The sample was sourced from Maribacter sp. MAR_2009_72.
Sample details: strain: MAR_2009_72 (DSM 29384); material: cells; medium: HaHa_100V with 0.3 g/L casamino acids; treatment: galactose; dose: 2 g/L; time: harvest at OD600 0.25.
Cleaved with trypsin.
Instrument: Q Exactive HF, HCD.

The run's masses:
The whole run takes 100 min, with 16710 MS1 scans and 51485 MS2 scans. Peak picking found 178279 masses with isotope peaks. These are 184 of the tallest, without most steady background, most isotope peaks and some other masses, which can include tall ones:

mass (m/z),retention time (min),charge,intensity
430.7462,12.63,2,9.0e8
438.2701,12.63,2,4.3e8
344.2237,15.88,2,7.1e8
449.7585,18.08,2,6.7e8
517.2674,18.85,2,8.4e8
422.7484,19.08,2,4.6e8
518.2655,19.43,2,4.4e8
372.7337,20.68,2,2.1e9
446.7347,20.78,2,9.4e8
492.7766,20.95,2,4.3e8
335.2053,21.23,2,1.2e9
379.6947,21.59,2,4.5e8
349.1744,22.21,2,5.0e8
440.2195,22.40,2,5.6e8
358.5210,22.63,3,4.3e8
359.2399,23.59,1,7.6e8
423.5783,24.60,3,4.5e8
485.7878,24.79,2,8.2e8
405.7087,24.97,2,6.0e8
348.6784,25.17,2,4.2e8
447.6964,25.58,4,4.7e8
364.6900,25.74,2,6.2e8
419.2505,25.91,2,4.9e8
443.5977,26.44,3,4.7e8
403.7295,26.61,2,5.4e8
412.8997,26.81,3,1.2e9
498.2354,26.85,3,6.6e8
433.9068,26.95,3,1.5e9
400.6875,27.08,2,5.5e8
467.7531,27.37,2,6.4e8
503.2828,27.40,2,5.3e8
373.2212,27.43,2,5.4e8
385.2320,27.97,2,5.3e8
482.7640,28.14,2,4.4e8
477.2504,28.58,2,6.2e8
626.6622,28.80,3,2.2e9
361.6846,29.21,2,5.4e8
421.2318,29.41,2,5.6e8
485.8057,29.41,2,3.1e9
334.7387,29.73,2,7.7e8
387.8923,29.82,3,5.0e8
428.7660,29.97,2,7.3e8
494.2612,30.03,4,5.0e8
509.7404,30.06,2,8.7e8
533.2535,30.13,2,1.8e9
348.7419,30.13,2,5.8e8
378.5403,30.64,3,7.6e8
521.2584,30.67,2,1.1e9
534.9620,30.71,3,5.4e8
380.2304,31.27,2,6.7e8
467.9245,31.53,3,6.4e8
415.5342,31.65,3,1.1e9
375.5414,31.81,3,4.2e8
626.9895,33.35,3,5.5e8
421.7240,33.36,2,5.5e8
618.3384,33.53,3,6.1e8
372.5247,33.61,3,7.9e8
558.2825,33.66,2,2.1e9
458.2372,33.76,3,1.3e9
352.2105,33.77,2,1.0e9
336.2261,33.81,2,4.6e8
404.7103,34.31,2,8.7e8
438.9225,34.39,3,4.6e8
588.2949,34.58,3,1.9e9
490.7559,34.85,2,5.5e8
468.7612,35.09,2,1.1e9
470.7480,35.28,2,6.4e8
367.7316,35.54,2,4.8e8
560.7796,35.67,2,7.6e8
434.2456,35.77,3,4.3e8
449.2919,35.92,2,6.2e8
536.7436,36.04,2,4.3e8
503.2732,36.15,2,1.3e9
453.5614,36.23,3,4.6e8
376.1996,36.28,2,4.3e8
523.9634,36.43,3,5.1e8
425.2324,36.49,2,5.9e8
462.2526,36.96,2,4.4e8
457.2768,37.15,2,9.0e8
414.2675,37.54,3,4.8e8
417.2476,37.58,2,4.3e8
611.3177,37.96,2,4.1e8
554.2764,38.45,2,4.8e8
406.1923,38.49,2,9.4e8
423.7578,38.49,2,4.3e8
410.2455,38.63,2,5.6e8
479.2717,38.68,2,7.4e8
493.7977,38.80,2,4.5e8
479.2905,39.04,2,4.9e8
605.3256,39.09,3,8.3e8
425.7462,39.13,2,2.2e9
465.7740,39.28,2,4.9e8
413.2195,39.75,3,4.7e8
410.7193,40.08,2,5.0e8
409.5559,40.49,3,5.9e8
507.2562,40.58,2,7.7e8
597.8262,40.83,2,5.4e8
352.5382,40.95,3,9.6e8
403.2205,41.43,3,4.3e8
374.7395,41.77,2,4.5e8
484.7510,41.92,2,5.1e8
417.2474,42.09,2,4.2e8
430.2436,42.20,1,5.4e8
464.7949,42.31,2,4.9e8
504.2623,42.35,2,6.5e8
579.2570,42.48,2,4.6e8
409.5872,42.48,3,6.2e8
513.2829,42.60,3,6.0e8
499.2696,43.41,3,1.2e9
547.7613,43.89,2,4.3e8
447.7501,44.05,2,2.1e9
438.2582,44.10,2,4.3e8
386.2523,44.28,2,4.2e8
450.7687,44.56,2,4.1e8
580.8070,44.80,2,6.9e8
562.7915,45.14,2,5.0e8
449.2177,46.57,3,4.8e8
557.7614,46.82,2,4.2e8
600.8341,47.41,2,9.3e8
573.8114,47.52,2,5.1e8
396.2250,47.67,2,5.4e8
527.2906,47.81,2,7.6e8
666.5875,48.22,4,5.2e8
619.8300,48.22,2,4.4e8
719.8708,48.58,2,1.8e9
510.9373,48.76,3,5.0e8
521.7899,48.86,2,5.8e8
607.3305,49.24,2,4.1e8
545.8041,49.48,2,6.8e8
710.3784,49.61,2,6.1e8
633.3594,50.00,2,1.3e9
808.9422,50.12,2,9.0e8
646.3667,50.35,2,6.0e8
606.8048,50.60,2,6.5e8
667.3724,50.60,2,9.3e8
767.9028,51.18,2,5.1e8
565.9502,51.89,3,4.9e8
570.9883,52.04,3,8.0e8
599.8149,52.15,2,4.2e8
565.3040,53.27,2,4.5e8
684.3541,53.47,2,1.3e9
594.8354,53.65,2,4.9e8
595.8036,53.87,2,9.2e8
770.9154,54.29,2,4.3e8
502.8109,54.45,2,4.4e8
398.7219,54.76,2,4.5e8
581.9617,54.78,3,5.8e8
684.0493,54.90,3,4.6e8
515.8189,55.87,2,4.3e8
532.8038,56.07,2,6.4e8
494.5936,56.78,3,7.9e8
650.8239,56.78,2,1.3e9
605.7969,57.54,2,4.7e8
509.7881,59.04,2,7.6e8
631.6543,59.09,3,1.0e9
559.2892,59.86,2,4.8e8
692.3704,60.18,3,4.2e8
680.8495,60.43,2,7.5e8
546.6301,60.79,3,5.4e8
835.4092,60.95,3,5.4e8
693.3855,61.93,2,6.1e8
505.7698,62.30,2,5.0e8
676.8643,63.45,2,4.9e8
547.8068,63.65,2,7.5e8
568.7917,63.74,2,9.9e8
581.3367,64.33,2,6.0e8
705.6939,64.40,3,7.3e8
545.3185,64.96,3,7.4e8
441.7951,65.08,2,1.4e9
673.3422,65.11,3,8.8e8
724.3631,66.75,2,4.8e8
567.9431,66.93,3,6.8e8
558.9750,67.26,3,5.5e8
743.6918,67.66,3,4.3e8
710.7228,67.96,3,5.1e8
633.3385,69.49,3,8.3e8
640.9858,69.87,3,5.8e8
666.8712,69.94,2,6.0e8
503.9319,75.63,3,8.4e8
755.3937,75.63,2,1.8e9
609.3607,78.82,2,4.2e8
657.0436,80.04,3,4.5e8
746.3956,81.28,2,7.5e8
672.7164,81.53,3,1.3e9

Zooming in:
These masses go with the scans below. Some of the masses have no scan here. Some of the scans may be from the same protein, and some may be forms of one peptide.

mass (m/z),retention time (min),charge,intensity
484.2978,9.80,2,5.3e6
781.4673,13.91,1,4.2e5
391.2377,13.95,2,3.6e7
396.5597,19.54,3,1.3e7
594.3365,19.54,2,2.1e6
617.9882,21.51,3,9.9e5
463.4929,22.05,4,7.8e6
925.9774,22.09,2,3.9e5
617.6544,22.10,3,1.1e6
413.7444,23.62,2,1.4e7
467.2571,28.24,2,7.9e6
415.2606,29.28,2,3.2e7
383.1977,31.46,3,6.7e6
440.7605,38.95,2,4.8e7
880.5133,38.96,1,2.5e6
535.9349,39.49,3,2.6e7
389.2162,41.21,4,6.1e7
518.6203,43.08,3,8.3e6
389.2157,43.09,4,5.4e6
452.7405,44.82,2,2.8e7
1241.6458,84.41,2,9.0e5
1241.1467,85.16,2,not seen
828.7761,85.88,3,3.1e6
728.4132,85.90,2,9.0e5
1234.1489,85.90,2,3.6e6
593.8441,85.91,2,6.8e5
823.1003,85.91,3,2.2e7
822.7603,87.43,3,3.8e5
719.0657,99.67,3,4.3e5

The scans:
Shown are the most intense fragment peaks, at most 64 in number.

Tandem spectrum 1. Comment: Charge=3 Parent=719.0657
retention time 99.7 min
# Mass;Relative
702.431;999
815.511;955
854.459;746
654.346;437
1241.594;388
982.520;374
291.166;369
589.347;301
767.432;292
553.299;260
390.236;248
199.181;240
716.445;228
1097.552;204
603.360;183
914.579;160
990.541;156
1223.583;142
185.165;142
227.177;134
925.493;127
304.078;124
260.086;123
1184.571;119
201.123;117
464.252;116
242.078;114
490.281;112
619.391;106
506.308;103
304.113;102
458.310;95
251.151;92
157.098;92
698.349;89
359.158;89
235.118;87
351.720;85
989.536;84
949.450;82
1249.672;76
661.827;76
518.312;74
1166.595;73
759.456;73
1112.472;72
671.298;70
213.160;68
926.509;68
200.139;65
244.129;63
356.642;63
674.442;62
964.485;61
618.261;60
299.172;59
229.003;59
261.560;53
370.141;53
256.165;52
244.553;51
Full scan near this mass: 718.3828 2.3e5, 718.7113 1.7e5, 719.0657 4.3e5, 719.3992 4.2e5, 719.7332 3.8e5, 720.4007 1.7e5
Assigned peaks:
- 157.098: internal VG
- 185.165: internal IV-CO
- 199.181: internal II-CO
- 201.123: internal SL
- 213.160: internal IV
- 227.177: internal II
- 235.118: internal PH
- 242.078: internal GSD-H2O
- 244.129: internal VGS
- 251.151: internal HL
- 256.165: internal LAA
- 260.086: internal GSD
- 291.166: y3
- 351.720: b7^2+
- 359.158: internal VGSD
- 390.236: y4
- 518.312: b5
- 553.299: y5
- 589.347: b6
- 603.360: internal PHLAAI
- 654.346: y6
- 661.827: y14-H2O^2+
- 702.431: b7
- 767.432: y7
- 815.511: b8
- 854.459: y8
- 914.579: b9
- 925.493: y9
- 982.520: y10
- 1097.552: y11
- 1184.571: y12
- 1223.583: y13-H2O
- 1241.594: y13
Top candidate: VPHLAAIIVGSDGASLTYVGSK
Confidence: 0.99

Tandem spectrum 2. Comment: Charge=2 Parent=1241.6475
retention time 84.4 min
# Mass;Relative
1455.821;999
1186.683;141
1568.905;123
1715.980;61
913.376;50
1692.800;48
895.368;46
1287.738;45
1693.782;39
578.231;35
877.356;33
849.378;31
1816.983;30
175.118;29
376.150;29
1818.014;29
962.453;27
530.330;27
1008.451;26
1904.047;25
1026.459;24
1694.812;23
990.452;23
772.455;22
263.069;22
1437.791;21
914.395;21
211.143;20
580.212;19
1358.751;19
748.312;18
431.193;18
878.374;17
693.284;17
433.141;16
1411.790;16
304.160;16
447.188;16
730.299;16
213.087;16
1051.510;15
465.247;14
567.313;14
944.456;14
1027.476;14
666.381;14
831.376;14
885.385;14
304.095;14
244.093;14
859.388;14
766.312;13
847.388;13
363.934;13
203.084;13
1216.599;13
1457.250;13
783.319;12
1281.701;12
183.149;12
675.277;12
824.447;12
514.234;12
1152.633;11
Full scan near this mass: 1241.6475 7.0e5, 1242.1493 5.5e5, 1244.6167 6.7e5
Assigned peaks:
- 175.118: y1
- 183.149: internal IP-CO
- 203.084: b2
- 211.143: internal IP
- 263.069: internal DM(+15.99)
- 304.160: y2
- 376.150: internal LDM(+15.99)
- 431.193: b4
- 447.188: internal ALDM(+15.99)
- 514.234: b5-CH4SO
- 530.330: y4
- 578.231: b5
- 766.312: b7
- 772.455: y6
- 849.378: b8-CH4SO
- 885.385: a8
- 895.368: b8-H2O
- 913.376: b8
- 1008.451: b9-H2O
- 1026.459: b9
- 1186.683: y10
- 1287.738: y11
- 1358.751: y12
- 1437.791: y13-H2O
- 1455.821: y13
- 1568.905: y14
- 1715.980: y15
- 1904.047: y17
Top candidate: MALDM(+15.99)STFIPATPFGILELLER isolated at M+1
Confidence: 0.95

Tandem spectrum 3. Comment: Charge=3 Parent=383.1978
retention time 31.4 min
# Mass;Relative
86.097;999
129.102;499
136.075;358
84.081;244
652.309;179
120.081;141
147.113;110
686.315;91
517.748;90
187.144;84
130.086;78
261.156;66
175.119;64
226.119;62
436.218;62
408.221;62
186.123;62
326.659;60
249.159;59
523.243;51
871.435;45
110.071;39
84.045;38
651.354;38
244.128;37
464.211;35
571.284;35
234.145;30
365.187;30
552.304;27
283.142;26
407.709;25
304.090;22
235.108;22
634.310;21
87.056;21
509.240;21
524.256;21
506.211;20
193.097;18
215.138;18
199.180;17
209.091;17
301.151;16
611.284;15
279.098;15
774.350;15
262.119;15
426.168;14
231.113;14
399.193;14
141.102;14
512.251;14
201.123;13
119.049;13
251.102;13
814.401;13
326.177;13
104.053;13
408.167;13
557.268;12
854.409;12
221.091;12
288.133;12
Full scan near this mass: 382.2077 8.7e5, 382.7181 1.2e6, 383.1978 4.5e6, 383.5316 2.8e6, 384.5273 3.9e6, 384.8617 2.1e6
Assigned peaks:
- 84.081: immonium K-NH3
- 86.097: immonium L/I
- 87.056: immonium N
- 120.081: immonium F
- 129.102: y1-H2O
- 130.086: y1-NH3
- 136.075: immonium Y
- 147.113: y1
- 186.123: internal GK
- 193.097: internal YG-CO
- 221.091: internal YG
- 244.128: y2-NH3
- 249.159: a2
- 251.102: internal DY-CO
- 261.156: y2
- 262.119: internal FN
- 279.098: internal DY
- 301.151: internal GKD
- 399.193: y6-NH3^2+
- 407.709: y6^2+
- 408.221: y3
- 426.168: internal DYF
- 436.218: y7^2+
- 464.211: internal YGKD
- 509.240: y8-NH3^2+
- 517.748: y8^2+
- 571.284: y4
- 686.315: y5
- 814.401: y6
- 854.409: y7-NH3
- 871.435: y7
Top candidate: IYGKDYFNK
Confidence: 0.99

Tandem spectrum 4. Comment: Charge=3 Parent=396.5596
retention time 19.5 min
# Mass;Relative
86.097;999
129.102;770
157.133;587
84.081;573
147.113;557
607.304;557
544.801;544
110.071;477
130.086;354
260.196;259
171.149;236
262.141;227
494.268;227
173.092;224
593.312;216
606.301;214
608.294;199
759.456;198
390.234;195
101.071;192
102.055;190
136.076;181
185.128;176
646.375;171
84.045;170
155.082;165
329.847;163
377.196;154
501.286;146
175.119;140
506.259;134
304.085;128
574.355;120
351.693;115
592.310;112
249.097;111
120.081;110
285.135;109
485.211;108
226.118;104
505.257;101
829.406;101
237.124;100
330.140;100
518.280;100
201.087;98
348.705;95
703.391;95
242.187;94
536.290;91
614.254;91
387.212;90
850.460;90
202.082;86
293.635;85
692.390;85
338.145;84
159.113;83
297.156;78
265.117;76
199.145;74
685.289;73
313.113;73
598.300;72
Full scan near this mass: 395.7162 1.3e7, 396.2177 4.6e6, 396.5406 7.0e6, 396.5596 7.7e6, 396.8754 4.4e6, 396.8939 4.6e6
Assigned peaks:
- 84.045: immonium E-H2O
- 84.081: immonium K-NH3
- 86.097: immonium L/I
- 101.071: immonium Q
- 102.055: immonium E
- 129.102: y1-H2O
- 130.086: y1-NH3
- 147.113: y1
- 159.113: a2
- 242.187: y2-H2O
- 260.196: y2
- 330.140: internal SNQ
- 501.286: y8^2+
- 518.280: y4
- 536.290: y9-NH3^2+
- 544.801: y9^2+
- 646.375: y5
- 759.456: y6
Top candidate: VSNQIKEEIK
Confidence: 0.99
Probable second peptide in the scan: AEHFEALKDK, 3+, precursor 396.54. Ions: b2 201.087, y2 262.141, b3 338.145, y3 390.234, b4 485.211, y5 574.355, b5 614.254, b6 685.289, y7 850.460

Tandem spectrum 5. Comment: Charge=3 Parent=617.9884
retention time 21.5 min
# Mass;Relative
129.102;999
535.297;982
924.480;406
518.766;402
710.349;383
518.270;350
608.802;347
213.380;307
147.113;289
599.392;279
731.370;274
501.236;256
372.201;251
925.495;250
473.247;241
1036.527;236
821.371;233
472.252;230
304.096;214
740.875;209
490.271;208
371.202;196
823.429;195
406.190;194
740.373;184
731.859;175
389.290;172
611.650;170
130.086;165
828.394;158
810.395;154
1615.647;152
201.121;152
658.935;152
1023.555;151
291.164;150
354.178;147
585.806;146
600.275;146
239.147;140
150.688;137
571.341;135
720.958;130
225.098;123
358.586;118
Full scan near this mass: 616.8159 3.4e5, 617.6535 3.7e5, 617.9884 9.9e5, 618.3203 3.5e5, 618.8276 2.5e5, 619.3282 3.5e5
Assigned peaks:
- 129.102: y1-H2O
- 130.086: y1-NH3
- 147.113: y1
- 372.201: b3
- 406.190: b8-NH3^2+
- 472.252: y4
- 611.650: p-H2O^3+
- 710.349: y6
- 731.370: y14-H2O^2+
- 731.859: y14-NH3^2+
- 740.373: y14^2+
- 740.875: y14^2+ M+1
- 810.395: b8-H2O
- 823.429: y7
- 828.394: b8
- 924.480: y8
- 1023.555: y9
Top candidate: KGWPGNSTVTLTHSHTK isolated at M+1
Confidence: 0.90

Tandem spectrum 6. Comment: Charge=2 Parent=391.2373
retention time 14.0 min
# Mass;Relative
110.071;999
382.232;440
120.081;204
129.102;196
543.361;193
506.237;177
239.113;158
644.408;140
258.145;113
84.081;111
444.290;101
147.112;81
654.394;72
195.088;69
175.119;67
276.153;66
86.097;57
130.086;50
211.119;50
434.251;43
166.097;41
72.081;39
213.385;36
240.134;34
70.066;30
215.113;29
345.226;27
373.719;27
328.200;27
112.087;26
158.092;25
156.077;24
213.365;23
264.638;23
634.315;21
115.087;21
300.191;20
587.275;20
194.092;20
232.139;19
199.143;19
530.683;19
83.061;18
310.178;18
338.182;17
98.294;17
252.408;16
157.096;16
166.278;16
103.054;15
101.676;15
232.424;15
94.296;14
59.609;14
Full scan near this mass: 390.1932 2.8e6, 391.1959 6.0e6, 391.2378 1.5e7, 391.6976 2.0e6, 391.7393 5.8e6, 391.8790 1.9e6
Assigned peaks:
- 72.081: immonium V
- 86.097: immonium L/I
- 110.071: immonium H
- 112.087: immonium R-NH3
- 158.092: y1-NH3
- 175.119: y1
- 199.143: internal VV
- 211.119: a2
- 215.113: y2-NH3
- 232.139: y2
- 239.113: b2
- 300.191: internal TVV
- 328.200: y3-NH3
- 338.182: b3
- 345.226: y3
- 382.232: p-H2O^2+
- 444.290: y4
- 543.361: y5
- 644.408: y6
Top candidate: HTVVIGR
Confidence: 0.99

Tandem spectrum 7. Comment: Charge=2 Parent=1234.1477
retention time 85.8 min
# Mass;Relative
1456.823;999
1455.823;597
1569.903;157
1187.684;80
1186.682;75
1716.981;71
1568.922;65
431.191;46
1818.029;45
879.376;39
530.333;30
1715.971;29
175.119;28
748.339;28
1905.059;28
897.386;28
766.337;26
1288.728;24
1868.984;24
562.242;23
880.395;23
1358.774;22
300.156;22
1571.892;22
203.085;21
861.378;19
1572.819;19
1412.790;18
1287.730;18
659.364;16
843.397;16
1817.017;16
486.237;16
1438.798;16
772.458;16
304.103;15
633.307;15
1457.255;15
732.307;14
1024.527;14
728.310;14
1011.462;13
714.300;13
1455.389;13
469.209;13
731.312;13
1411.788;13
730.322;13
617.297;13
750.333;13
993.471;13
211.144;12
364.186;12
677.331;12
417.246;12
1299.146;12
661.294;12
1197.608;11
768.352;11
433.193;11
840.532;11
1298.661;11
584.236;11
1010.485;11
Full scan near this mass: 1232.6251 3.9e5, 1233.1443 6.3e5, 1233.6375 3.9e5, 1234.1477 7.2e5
Assigned peaks:
- 175.119: y1
- 203.085: b2
- 300.156: internal ALD
- 417.246: y3
- 431.191: b4
- 530.333: y4
- 562.242: b5
- 659.364: y5
- 732.307: b7-H2O
- 772.458: y6
- 879.376: b8-H2O
- 897.386: b8
- 1186.682: y10
- 1187.684: y10 M+1
- 1287.730: y11
- 1288.728: y11 M+1
- 1358.774: y12
- 1438.798: y13-NH3
- 1455.823: y13
- 1456.823: y13 M+1
- 1568.922: y14
- 1715.971: y15
- 1716.981: y15 M+1
- 1817.017: y16
- 1818.029: y16 M+1
Top candidate: MALDMSTFIPATPFGILELLER isolated at M+2
Confidence: 0.99

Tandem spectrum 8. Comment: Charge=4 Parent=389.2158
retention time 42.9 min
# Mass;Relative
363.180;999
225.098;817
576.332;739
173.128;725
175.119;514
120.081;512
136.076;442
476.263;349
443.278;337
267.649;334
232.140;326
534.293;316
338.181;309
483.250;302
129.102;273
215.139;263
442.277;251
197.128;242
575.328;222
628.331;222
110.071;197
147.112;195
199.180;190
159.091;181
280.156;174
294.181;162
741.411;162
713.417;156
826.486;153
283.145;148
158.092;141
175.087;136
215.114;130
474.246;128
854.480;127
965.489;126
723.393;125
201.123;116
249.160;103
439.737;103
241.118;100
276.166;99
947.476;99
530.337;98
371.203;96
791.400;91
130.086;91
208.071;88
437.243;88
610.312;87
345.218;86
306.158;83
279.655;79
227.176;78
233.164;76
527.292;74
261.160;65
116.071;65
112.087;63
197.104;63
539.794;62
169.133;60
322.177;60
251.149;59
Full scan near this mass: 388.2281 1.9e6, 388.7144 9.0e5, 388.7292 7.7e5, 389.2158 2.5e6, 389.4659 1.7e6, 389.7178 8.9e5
Assigned peaks:
- 110.071: immonium H
- 112.087: immonium R-NH3
- 158.092: y1-NH3
- 175.119: y1
- 197.104: a2
- 215.114: y2-NH3
- 225.098: b2
- 232.140: y2
- 338.181: b3
- 363.180: y3
- 439.737: b8^2+
- 474.246: b9-H2O^2+
- 476.263: y4
- 483.250: b9^2+
- 539.794: b10^2+
- 965.489: b9
Top candidate: SHIVGRPMSILMGR
Confidence: 0.99

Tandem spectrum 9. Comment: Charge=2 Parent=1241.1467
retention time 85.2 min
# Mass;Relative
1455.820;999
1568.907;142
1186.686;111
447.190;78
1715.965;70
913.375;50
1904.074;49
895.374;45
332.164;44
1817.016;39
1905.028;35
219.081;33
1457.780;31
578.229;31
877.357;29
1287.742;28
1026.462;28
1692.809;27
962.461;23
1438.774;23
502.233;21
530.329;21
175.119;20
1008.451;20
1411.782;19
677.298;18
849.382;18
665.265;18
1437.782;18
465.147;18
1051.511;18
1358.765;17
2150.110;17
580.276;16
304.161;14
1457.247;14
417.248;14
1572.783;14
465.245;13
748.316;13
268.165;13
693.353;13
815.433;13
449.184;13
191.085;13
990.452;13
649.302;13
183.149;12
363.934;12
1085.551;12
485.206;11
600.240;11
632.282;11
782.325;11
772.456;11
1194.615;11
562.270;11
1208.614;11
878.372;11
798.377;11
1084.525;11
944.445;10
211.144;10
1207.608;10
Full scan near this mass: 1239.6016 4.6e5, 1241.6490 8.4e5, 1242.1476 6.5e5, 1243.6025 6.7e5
Assigned peaks:
- 175.119: y1
- 183.149: internal IP-CO
- 191.085: a2
- 211.144: internal IP
- 219.081: b2
- 268.165: b3-CH4SO
- 304.161: y2
- 332.164: b3
- 417.248: y3
- 447.190: b4
- 530.329: y4
- 578.229: b5
- 665.265: b6
- 772.456: y6
- 849.382: b8-CH4SO
- 895.374: b8-H2O
- 913.375: b8
- 962.461: b9-CH4SO
- 1008.451: b9-H2O
- 1026.462: b9
- 1186.686: y10
- 1287.742: y11
- 1358.765: y12
- 1438.774: y13-NH3
- 1455.820: y13
- 1568.907: y14
- 1715.965: y15
- 1817.016: y16
- 1904.074: y17
- 2150.110: y19
Top candidate: M(+15.99)ALDMSTFIPATPFGILELLER
Confidence: 0.99

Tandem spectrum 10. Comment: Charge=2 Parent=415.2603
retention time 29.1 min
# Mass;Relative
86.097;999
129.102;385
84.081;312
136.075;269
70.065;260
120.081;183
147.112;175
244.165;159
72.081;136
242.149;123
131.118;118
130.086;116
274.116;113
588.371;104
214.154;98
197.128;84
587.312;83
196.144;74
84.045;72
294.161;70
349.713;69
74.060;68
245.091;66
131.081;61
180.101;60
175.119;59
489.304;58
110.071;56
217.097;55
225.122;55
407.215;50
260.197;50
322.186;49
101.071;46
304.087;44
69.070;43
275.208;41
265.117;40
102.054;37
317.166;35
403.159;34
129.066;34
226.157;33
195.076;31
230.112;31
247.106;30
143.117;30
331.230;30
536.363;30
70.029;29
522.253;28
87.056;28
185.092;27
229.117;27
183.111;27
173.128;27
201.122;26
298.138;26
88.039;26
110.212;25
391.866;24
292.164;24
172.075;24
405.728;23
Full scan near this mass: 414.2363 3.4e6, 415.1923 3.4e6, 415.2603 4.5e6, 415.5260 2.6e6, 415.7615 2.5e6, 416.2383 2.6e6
Assigned peaks:
- 72.081: immonium V
- 84.045: immonium Q-NH3
- 84.081: immonium K-NH3
- 86.097: immonium L/I
- 101.071: immonium Q
- 129.102: y1-H2O
- 130.086: y1-NH3
- 147.112: y1
- 214.154: a2
- 225.122: b2-NH3
- 230.112: internal SAA
- 242.149: b2
- 260.197: y2
- 331.230: y3
- 349.713: y7-H2O^2+
- 489.304: y5
- 588.371: y6
Top candidate: IQVSAALK
Confidence: 0.75
Not ruled out: another sequence or form, probability 0.25

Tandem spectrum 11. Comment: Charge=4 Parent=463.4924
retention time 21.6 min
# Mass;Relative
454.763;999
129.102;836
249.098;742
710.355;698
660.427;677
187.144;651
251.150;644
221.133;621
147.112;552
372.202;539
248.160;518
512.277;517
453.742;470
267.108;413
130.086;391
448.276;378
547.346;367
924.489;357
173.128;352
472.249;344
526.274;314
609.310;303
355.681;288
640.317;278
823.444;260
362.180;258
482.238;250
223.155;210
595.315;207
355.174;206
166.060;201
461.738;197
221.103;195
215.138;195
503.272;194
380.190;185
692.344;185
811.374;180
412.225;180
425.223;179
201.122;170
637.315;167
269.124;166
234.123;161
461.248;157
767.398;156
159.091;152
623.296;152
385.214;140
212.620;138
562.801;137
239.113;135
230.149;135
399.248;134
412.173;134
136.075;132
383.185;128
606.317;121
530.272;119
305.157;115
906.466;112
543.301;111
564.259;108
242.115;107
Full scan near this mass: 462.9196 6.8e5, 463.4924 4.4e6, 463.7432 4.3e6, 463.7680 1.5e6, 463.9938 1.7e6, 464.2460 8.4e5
Assigned peaks:
- 129.102: y1-H2O
- 130.086: y1-NH3
- 147.112: y1
- 159.091: immonium W
- 173.128: internal TV-CO
- 187.144: internal TL-CO
- 201.122: internal TV
- 215.138: internal TL
- 221.103: internal TH-H2O
- 230.149: y2-H2O
- 239.113: internal TH
- 248.160: y2
- 269.124: internal PGN
- 305.157: y5^2+
- 355.174: b3-NH3
- 355.681: y6^2+
- 372.202: b3
- 385.214: y3
- 412.225: y7^2+
- 453.742: y8-H2O^2+
- 472.249: y4
- 503.272: y9-H2O^2+
- 512.277: y9^2+
- 526.274: b5
- 562.801: y10^2+
- 606.317: y11^2+
- 609.310: y5
- 623.296: b6-NH3
- 640.317: b6
- 692.344: y6-H2O
- 710.355: y6
- 811.374: b8-NH3
- 823.444: y7
- 906.466: y8-H2O
- 924.489: y8
Top candidate: KGWPGNSTVTLTHSHTK
Confidence: 0.99

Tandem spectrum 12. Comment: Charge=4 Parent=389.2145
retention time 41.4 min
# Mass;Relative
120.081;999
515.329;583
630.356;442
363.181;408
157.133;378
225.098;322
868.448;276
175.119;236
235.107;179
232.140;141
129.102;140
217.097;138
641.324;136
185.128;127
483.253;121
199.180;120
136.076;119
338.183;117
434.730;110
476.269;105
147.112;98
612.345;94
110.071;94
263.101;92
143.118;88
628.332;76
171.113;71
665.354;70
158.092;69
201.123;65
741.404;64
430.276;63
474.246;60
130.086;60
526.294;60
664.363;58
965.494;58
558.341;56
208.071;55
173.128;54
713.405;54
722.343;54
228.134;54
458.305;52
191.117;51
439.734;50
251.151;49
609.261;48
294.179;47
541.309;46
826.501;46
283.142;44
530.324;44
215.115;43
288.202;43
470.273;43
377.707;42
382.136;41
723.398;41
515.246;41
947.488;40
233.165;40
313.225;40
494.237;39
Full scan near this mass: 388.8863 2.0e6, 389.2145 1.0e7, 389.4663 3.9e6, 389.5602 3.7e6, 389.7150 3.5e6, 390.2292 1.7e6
Same precursor as scan 8, but 2 min earlier. Shared peaks include that scan's b3, b8^2+, b9, b9^2+, y1, y2, y3 and y4.
Assigned peaks:
- 110.071: immonium H
- 158.092: y1-NH3
- 175.119: y1
- 215.115: y2-NH3
- 225.098: b2
- 232.140: y2
- 338.183: b3
- 363.181: y3
- 439.734: b8^2+
- 474.246: b9-H2O^2+
- 476.269: y4
- 483.253: b9^2+
- 947.488: b9-H2O
- 965.494: b9
Top candidate: SHIVGRPMSILMGR
Confidence: 0.99

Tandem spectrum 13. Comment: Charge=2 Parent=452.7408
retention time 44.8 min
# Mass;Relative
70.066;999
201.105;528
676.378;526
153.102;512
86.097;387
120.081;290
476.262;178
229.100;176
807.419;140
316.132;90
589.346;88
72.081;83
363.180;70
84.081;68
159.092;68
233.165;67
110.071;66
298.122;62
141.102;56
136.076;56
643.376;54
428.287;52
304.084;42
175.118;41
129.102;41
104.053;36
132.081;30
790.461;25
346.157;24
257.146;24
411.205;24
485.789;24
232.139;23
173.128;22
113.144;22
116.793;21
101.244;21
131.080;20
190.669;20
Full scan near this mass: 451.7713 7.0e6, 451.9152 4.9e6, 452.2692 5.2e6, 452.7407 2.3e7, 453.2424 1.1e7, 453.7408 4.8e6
Relative to scan 12, this peptide measures about 649.36 Da lighter. Recurring here: scan 12's y1, y2, y3 and y4. Moved by the same mass: scan 12's b9 to 316.132 (b3 here).
Assigned peaks:
- 70.066: immonium P
- 86.097: immonium L/I
- 104.053: immonium M
- 175.118: y1
- 201.105: a2
- 229.100: b2
- 232.139: y2
- 298.122: b3-H2O
- 316.132: b3
- 346.157: y3-NH3
- 363.180: y3
- 411.205: b4-H2O
- 476.262: y4
- 589.346: y5
- 676.378: y6
- 807.419: y7
Top candidate: PMSILMGR
Confidence: 0.99

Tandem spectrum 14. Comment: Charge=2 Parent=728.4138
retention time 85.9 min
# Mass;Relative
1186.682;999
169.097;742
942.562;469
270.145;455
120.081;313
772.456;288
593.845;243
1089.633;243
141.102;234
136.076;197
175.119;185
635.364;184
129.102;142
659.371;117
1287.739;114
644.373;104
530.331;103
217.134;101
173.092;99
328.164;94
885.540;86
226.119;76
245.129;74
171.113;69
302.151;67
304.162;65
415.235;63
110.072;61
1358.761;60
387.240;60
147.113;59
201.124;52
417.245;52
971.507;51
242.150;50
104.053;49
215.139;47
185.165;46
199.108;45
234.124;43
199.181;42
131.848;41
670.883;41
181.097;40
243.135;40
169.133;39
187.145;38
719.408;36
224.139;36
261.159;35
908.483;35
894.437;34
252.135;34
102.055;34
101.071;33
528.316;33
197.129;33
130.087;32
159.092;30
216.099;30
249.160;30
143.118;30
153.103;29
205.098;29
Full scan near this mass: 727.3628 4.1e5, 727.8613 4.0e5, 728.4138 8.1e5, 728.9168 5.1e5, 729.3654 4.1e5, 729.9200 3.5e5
Against scan 9, this peptide measures about 1025.47 Da lighter. Recurring here: scan 9's y1, y2, y3, y4, y6, y10, y11 and y12.
Assigned peaks:
- 102.055: immonium E
- 120.081: immonium F
- 141.102: a2
- 143.118: internal GI-CO
- 169.097: b2
- 171.113: internal GI
- 173.092: internal AT
- 175.119: y1
- 181.097: internal TP-H2O
- 199.108: internal TP
- 205.098: internal FG
- 215.139: internal LE-CO
- 217.134: internal PF-CO
- 242.150: a3
- 243.135: internal LE
- 245.129: internal PF
- 252.135: b3-H2O
- 270.145: b3
- 302.151: internal PFG
- 304.162: y2
- 415.235: internal PFGI
- 417.245: y3
- 528.316: internal PFGIL
- 530.331: y4
- 593.845: y10^2+
- 635.364: y11-H2O^2+
- 644.373: y11^2+
- 659.371: y5
- 670.883: y12-H2O^2+
- 719.408: p-H2O^2+
- 772.456: y6
- 885.540: y7
- 908.483: b9-H2O
- 942.562: y8
- 1089.633: y9
- 1186.682: y10
- 1287.739: y11
- 1358.761: y12
Top candidate: PATPFGILELLER
Confidence: 0.99

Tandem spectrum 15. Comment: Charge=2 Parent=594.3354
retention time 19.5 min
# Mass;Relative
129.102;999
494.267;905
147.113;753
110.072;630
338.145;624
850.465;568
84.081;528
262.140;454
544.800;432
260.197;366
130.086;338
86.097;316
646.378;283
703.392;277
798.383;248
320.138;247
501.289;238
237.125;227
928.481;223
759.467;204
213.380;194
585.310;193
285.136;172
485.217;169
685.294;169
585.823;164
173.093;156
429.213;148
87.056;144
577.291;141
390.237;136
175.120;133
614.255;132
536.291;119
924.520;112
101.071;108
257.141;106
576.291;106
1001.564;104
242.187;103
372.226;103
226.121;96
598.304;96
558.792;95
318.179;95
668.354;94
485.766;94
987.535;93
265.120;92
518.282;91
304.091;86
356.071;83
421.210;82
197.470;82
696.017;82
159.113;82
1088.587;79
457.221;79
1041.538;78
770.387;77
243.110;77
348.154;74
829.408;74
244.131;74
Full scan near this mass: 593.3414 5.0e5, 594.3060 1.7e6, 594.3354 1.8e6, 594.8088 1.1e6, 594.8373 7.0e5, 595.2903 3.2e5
The same neutral mass as scan 4, in a different charge state and at about the same time. Shared peaks include that scan's y1, y2, y4, y5, y6, y8^2+ and y9^2+.
Assigned peaks:
- 84.081: immonium K-NH3
- 86.097: immonium L/I
- 87.056: immonium N
- 101.071: immonium Q
- 129.102: y1-H2O
- 130.086: y1-NH3
- 147.113: y1
- 159.113: a2
- 242.187: y2-H2O
- 260.197: y2
- 429.213: b4
- 501.289: y8^2+
- 518.282: y4
- 536.291: y9-NH3^2+
- 544.800: y9^2+
- 585.823: p-NH3^2+
- 646.378: y5
- 759.467: y6
- 928.481: b8
- 1001.564: y8
- 1041.538: b9
- 1088.587: y9
Top candidate: VSNQIKEEIK
Confidence: 0.99

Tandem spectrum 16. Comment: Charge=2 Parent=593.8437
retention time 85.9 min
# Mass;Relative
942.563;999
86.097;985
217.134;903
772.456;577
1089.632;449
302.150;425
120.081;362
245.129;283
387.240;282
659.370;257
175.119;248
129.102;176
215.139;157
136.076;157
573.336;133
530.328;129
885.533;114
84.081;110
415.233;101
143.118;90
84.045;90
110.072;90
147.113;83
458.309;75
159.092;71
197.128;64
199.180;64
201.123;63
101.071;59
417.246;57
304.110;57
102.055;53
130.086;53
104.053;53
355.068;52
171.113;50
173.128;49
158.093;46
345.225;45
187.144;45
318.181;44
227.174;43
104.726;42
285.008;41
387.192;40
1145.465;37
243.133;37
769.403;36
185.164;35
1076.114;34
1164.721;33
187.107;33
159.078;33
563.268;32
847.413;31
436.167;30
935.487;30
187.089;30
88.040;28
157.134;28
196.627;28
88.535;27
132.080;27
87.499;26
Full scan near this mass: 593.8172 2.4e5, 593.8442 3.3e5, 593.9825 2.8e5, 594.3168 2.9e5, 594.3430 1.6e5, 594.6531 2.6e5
Relative to scan 14, the neutral mass is about 269.14 Da lighter. The two peak together, so the shorter may have broken off the longer in the ion source. Recurring here: that scan's y1, y3, y4, y5, y6, y7, y8 and y9.
Assigned peaks:
- 84.045: immonium E-H2O
- 86.097: immonium L/I
- 102.055: immonium E
- 120.081: immonium F
- 143.118: internal GI-CO
- 158.093: y1-NH3
- 171.113: internal GI
- 175.119: y1
- 199.180: internal IL-CO
- 215.139: internal LE-CO
- 217.134: a2
- 227.174: internal IL
- 243.133: internal LE
- 245.129: b2
- 302.150: b3
- 318.181: internal FGI
- 387.240: a4
- 415.233: b4
- 417.246: y3
- 530.328: y4
- 659.370: y5
- 772.456: y6
- 885.533: y7
- 942.563: y8
- 1089.632: y9
Top candidate: PFGILELLER
Confidence: 0.99

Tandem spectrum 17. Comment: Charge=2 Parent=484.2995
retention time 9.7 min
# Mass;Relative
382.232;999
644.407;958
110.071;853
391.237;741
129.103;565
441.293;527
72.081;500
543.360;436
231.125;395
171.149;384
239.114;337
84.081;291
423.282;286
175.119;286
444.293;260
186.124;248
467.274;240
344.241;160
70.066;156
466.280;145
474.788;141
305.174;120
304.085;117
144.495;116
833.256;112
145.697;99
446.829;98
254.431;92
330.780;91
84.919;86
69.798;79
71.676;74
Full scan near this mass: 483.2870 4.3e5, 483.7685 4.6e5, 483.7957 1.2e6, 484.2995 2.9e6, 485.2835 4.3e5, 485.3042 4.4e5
Assigned peaks:
- 72.081: immonium V
- 84.081: immonium K-NH3
- 110.071: immonium H
- 175.119: y1
- 186.124: b2
- 239.114: internal HT
- 305.174: b3-H2O
- 382.232: y7-H2O^2+
- 391.237: y7^2+
- 444.293: y4
- 466.280: internal KHTV
- 474.788: p-H2O^2+
- 543.360: y5
- 644.407: y6
Top candidate: GKHTVVIGR isolated at M+1
Confidence: 0.99

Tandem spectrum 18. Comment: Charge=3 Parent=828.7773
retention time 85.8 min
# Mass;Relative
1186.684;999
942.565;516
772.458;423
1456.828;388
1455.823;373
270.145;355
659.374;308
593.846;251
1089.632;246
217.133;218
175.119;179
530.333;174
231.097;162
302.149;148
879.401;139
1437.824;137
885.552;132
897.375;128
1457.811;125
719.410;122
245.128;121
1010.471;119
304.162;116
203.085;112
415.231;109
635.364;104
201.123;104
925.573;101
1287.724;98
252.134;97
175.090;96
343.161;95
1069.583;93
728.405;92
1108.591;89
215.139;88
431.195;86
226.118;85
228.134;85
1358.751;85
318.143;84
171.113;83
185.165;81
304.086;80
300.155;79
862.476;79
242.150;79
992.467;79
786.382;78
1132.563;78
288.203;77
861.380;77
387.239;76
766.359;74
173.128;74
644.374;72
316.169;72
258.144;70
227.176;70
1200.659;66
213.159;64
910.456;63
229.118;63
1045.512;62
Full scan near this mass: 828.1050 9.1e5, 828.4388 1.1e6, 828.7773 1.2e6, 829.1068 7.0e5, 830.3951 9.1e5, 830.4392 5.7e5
Assigned peaks:
- 171.113: internal GI
- 175.090: a2
- 175.119: y1
- 201.123: internal LD-CO
- 203.085: b2
- 217.133: internal PF-CO
- 227.176: internal IL
- 229.118: internal LD
- 245.128: internal PF
- 252.134: internal PAT-H2O
- 270.145: internal PAT
- 300.155: internal ALD
- 302.149: internal PFG
- 304.162: y2
- 316.169: b3
- 415.231: internal PFGI
- 431.195: b4
- 530.333: y4
- 593.846: y10^2+
- 635.364: y11-H2O^2+
- 644.374: y11^2+
- 659.374: y5
- 719.410: y13-H2O^2+
- 772.458: y6
- 942.565: y8
- 1089.632: y9
- 1186.684: y10
- 1287.724: y11
- 1437.824: y13-H2O
- 1455.823: y13
- 1456.828: y13 M+1
Top candidate: MALDM(+15.99)STFIPATPFGILELLER isolated at M+3
Confidence: 0.90

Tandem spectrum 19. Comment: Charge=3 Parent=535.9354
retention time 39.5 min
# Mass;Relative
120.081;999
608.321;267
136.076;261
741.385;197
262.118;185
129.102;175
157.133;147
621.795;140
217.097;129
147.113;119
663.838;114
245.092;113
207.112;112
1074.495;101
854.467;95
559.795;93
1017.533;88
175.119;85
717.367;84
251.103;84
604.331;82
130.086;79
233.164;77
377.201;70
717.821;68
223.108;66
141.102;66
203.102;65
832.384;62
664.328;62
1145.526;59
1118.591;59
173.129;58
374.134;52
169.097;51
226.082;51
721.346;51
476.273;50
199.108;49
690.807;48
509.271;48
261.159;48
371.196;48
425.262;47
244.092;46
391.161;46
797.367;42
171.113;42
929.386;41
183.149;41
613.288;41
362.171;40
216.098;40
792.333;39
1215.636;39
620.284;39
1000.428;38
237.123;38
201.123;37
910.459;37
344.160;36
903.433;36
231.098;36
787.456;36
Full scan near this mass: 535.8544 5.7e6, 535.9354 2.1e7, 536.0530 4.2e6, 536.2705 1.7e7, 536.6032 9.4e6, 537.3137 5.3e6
Assigned peaks:
- 120.081: immonium F
- 129.102: y1-H2O
- 130.086: y1-NH3
- 136.076: immonium Y
- 147.113: y1
- 171.113: internal PT-CO
- 173.129: internal VT-CO
- 199.108: internal PT
- 201.123: internal VT
- 203.102: internal TE-CO
- 216.098: internal NE-CO
- 226.082: internal NE-H2O
- 231.098: internal TE
- 244.092: internal NE
- 245.092: b2-NH3
- 262.118: b2
- 344.160: internal PTY-H2O
- 362.171: internal PTY
- 371.196: y6^2+
- 374.134: b3-NH3
- 377.201: y3
- 391.161: b3
- 476.273: y4
- 509.271: y8^2+
- 559.795: y9^2+
- 604.331: y5
- 608.321: y10^2+
- 663.838: y11-H2O^2+
- 664.328: y11-NH3^2+
- 721.346: b12-H2O^2+
- 741.385: y6
- 854.467: y7
- 1017.533: y8
- 1118.591: y9
- 1215.636: y10
Top candidate: FNEPTYLHQVTEK
Confidence: 0.99

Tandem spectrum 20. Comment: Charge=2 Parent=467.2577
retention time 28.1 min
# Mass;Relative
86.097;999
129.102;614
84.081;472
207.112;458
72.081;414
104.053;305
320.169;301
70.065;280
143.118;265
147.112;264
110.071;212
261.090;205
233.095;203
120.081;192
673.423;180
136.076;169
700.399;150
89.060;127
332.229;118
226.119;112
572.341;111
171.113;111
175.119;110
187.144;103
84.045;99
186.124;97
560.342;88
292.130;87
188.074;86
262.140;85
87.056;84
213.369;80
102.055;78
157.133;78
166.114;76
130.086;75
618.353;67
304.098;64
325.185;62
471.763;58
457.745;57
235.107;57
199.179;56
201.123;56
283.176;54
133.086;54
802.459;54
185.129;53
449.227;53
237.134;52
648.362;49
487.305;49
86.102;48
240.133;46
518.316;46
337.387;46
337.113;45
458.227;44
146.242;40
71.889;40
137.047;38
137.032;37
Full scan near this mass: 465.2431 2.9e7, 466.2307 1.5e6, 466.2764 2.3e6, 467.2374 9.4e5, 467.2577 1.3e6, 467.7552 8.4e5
Assigned peaks:
- 84.045: immonium E-H2O
- 84.081: immonium K-NH3
- 86.097: immonium L/I
- 102.055: immonium E
- 104.053: immonium M
- 129.102: y1-H2O
- 130.086: y1-NH3
- 147.112: y1
- 233.095: a2
- 261.090: b2
- 332.229: y3
- 560.342: y5
- 673.423: y6
- 802.459: y7
Top candidate: MELLDGKK
Confidence: 0.70
Not ruled out: MEILDGKK, probability 0.25
Leucine and isoleucine cannot be told apart here.

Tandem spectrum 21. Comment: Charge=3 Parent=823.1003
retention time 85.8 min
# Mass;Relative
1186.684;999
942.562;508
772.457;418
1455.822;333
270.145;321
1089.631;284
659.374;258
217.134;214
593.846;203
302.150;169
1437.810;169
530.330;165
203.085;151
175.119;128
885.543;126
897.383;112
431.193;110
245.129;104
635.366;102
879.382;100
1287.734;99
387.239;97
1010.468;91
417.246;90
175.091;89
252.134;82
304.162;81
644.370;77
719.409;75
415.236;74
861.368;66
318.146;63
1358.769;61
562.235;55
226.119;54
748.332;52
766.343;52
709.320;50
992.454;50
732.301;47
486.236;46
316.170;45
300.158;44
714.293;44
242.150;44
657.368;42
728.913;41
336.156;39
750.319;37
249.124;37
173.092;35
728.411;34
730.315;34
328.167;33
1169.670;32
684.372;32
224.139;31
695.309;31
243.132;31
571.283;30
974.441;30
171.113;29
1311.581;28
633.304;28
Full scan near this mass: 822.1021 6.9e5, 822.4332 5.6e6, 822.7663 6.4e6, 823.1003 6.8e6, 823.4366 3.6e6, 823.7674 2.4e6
Assigned peaks:
- 171.113: internal GI
- 173.092: internal AT
- 175.091: a2
- 175.119: y1
- 203.085: b2
- 217.134: internal PF-CO
- 243.132: internal LE
- 245.129: internal PF
- 249.124: internal TF
- 252.134: internal PAT-H2O
- 270.145: internal PAT
- 300.158: internal ALD
- 302.150: internal PFG
- 304.162: y2
- 316.170: b3
- 318.146: internal STF-H2O
- 336.156: internal STF
- 415.236: internal PFGI
- 417.246: y3
- 431.193: b4
- 530.330: y4
- 562.235: b5
- 593.846: y10^2+
- 635.366: y11-H2O^2+
- 644.370: y11^2+
- 659.374: y5
- 719.409: y13-H2O^2+
- 728.411: y13^2+
- 728.913: y13^2+ M+1
- 732.301: b7-H2O
- 750.319: b7
- 772.457: y6
- 879.382: b8-H2O
- 885.543: y7
- 897.383: b8
- 942.562: y8
- 992.454: b9-H2O
- 1010.468: b9
- 1089.631: y9
- 1186.684: y10
- 1287.734: y11
- 1358.769: y12
- 1437.810: y13-H2O
- 1455.822: y13
Top candidate: MALDMSTFIPATPFGILELLER isolated at M+2
Confidence: 0.99

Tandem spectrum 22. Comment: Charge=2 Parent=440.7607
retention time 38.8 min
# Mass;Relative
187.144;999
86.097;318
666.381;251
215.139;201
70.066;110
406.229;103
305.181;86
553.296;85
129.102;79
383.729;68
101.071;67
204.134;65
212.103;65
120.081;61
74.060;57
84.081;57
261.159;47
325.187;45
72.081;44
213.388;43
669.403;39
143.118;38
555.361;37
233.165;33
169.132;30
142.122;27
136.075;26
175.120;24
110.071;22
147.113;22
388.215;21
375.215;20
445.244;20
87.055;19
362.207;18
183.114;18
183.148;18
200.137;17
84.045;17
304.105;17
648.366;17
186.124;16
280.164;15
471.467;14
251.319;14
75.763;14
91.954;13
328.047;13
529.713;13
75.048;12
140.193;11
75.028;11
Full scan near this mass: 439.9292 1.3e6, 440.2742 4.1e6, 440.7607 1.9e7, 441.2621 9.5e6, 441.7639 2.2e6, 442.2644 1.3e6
Assigned peaks:
- 74.060: a1
- 84.081: immonium K-NH3
- 86.097: immonium L/I
- 120.081: immonium F
- 129.102: y1-H2O
- 147.113: y1
- 186.124: y2-H2O
- 187.144: a2
- 204.134: y2
- 215.139: b2
- 233.165: internal LF-CO
- 261.159: internal LF
- 305.181: y3
- 362.207: internal LFT
- 388.215: y4-H2O
- 406.229: y4
- 553.296: y5
- 648.366: y6-H2O
- 666.381: y6
Top candidate: TILFTTGK
Confidence: 0.99

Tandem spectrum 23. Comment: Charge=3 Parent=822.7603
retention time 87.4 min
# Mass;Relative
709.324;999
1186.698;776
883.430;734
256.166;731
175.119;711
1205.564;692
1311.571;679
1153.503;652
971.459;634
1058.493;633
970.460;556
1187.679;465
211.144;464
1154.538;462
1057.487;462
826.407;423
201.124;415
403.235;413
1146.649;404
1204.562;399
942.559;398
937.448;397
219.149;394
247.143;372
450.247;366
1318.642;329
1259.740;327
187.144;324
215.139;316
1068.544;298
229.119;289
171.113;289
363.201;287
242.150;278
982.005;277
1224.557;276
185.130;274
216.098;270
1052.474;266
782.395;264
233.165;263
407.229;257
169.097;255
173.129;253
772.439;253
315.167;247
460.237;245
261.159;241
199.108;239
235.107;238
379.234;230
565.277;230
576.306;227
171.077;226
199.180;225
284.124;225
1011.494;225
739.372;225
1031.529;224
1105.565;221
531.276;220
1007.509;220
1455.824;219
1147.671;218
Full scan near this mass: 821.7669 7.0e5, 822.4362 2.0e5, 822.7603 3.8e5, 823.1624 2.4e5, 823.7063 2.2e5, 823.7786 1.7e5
Assigned peaks:
- 175.119: y1
- 942.559: y8
- 1186.698: y10
- 1455.824: y13
Top candidate: MALDMSTFIPATPFGILELLER isolated at M+1
Confidence: 0.60
Not ruled out: another sequence or form, probability 0.40

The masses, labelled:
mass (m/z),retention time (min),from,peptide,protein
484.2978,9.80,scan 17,GKHTVVIGR isolated at M+1,folD
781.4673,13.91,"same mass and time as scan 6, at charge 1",HTVVIGR,folD
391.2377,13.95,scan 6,HTVVIGR,folD
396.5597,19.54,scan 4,VSNQIKEEIK,folD
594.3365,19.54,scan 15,VSNQIKEEIK,folD
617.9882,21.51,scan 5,KGWPGNSTVTLTHSHTK isolated at M+1,folD
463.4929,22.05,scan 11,KGWPGNSTVTLTHSHTK,folD
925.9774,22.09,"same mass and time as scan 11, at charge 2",KGWPGNSTVTLTHSHTK,folD
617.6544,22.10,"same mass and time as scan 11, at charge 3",KGWPGNSTVTLTHSHTK,folD
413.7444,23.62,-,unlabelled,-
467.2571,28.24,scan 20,MELLDGKK (I or L uncertain),folD
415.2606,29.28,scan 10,IQVSAALK (uncertain),"Xylose isomerase-like TIM barrel (A0ABY0U5W1), if the peptide is right"
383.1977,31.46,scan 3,IYGKDYFNK,-
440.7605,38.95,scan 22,TILFTTGK,-
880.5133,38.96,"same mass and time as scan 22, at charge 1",TILFTTGK,-
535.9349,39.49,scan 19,FNEPTYLHQVTEK,Xylose isomerase-like TIM barrel (A0ABY0U5W1)
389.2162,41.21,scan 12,SHIVGRPMSILMGR,folD
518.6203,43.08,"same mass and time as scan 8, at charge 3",SHIVGRPMSILMGR,folD
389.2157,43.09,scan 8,SHIVGRPMSILMGR,folD
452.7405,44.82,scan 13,PMSILMGR,folD
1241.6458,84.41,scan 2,MALDM(+15.99)STFIPATPFGILELLER isolated at M+1,folD
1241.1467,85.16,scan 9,M(+15.99)ALDMSTFIPATPFGILELLER,folD
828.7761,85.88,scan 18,MALDM(+15.99)STFIPATPFGILELLER isolated at M+3,folD
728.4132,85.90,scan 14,PATPFGILELLER,folD
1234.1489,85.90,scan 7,MALDMSTFIPATPFGILELLER isolated at M+2,folD
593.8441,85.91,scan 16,PFGILELLER,folD
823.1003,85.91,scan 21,MALDMSTFIPATPFGILELLER isolated at M+2,folD
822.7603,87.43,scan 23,MALDMSTFIPATPFGILELLER isolated at M+1 (uncertain),"folD, if the peptide is right"
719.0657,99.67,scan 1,VPHLAAIIVGSDGASLTYVGSK,folD

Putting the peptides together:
- Scans 1, 2, 4, 5, 6, 7, 8, 9, 11, 12, 13, 14, 15, 16, 17, 18, 20 and 21: 11 peptides of Bifunctional protein FolD (folD, A0A1H4NEN8, Maribacter dokdonensis). These scans cover residues 1-18, 31-52, 129-150 and 157-196 of its 294 residues. Scan 23 may belong here too.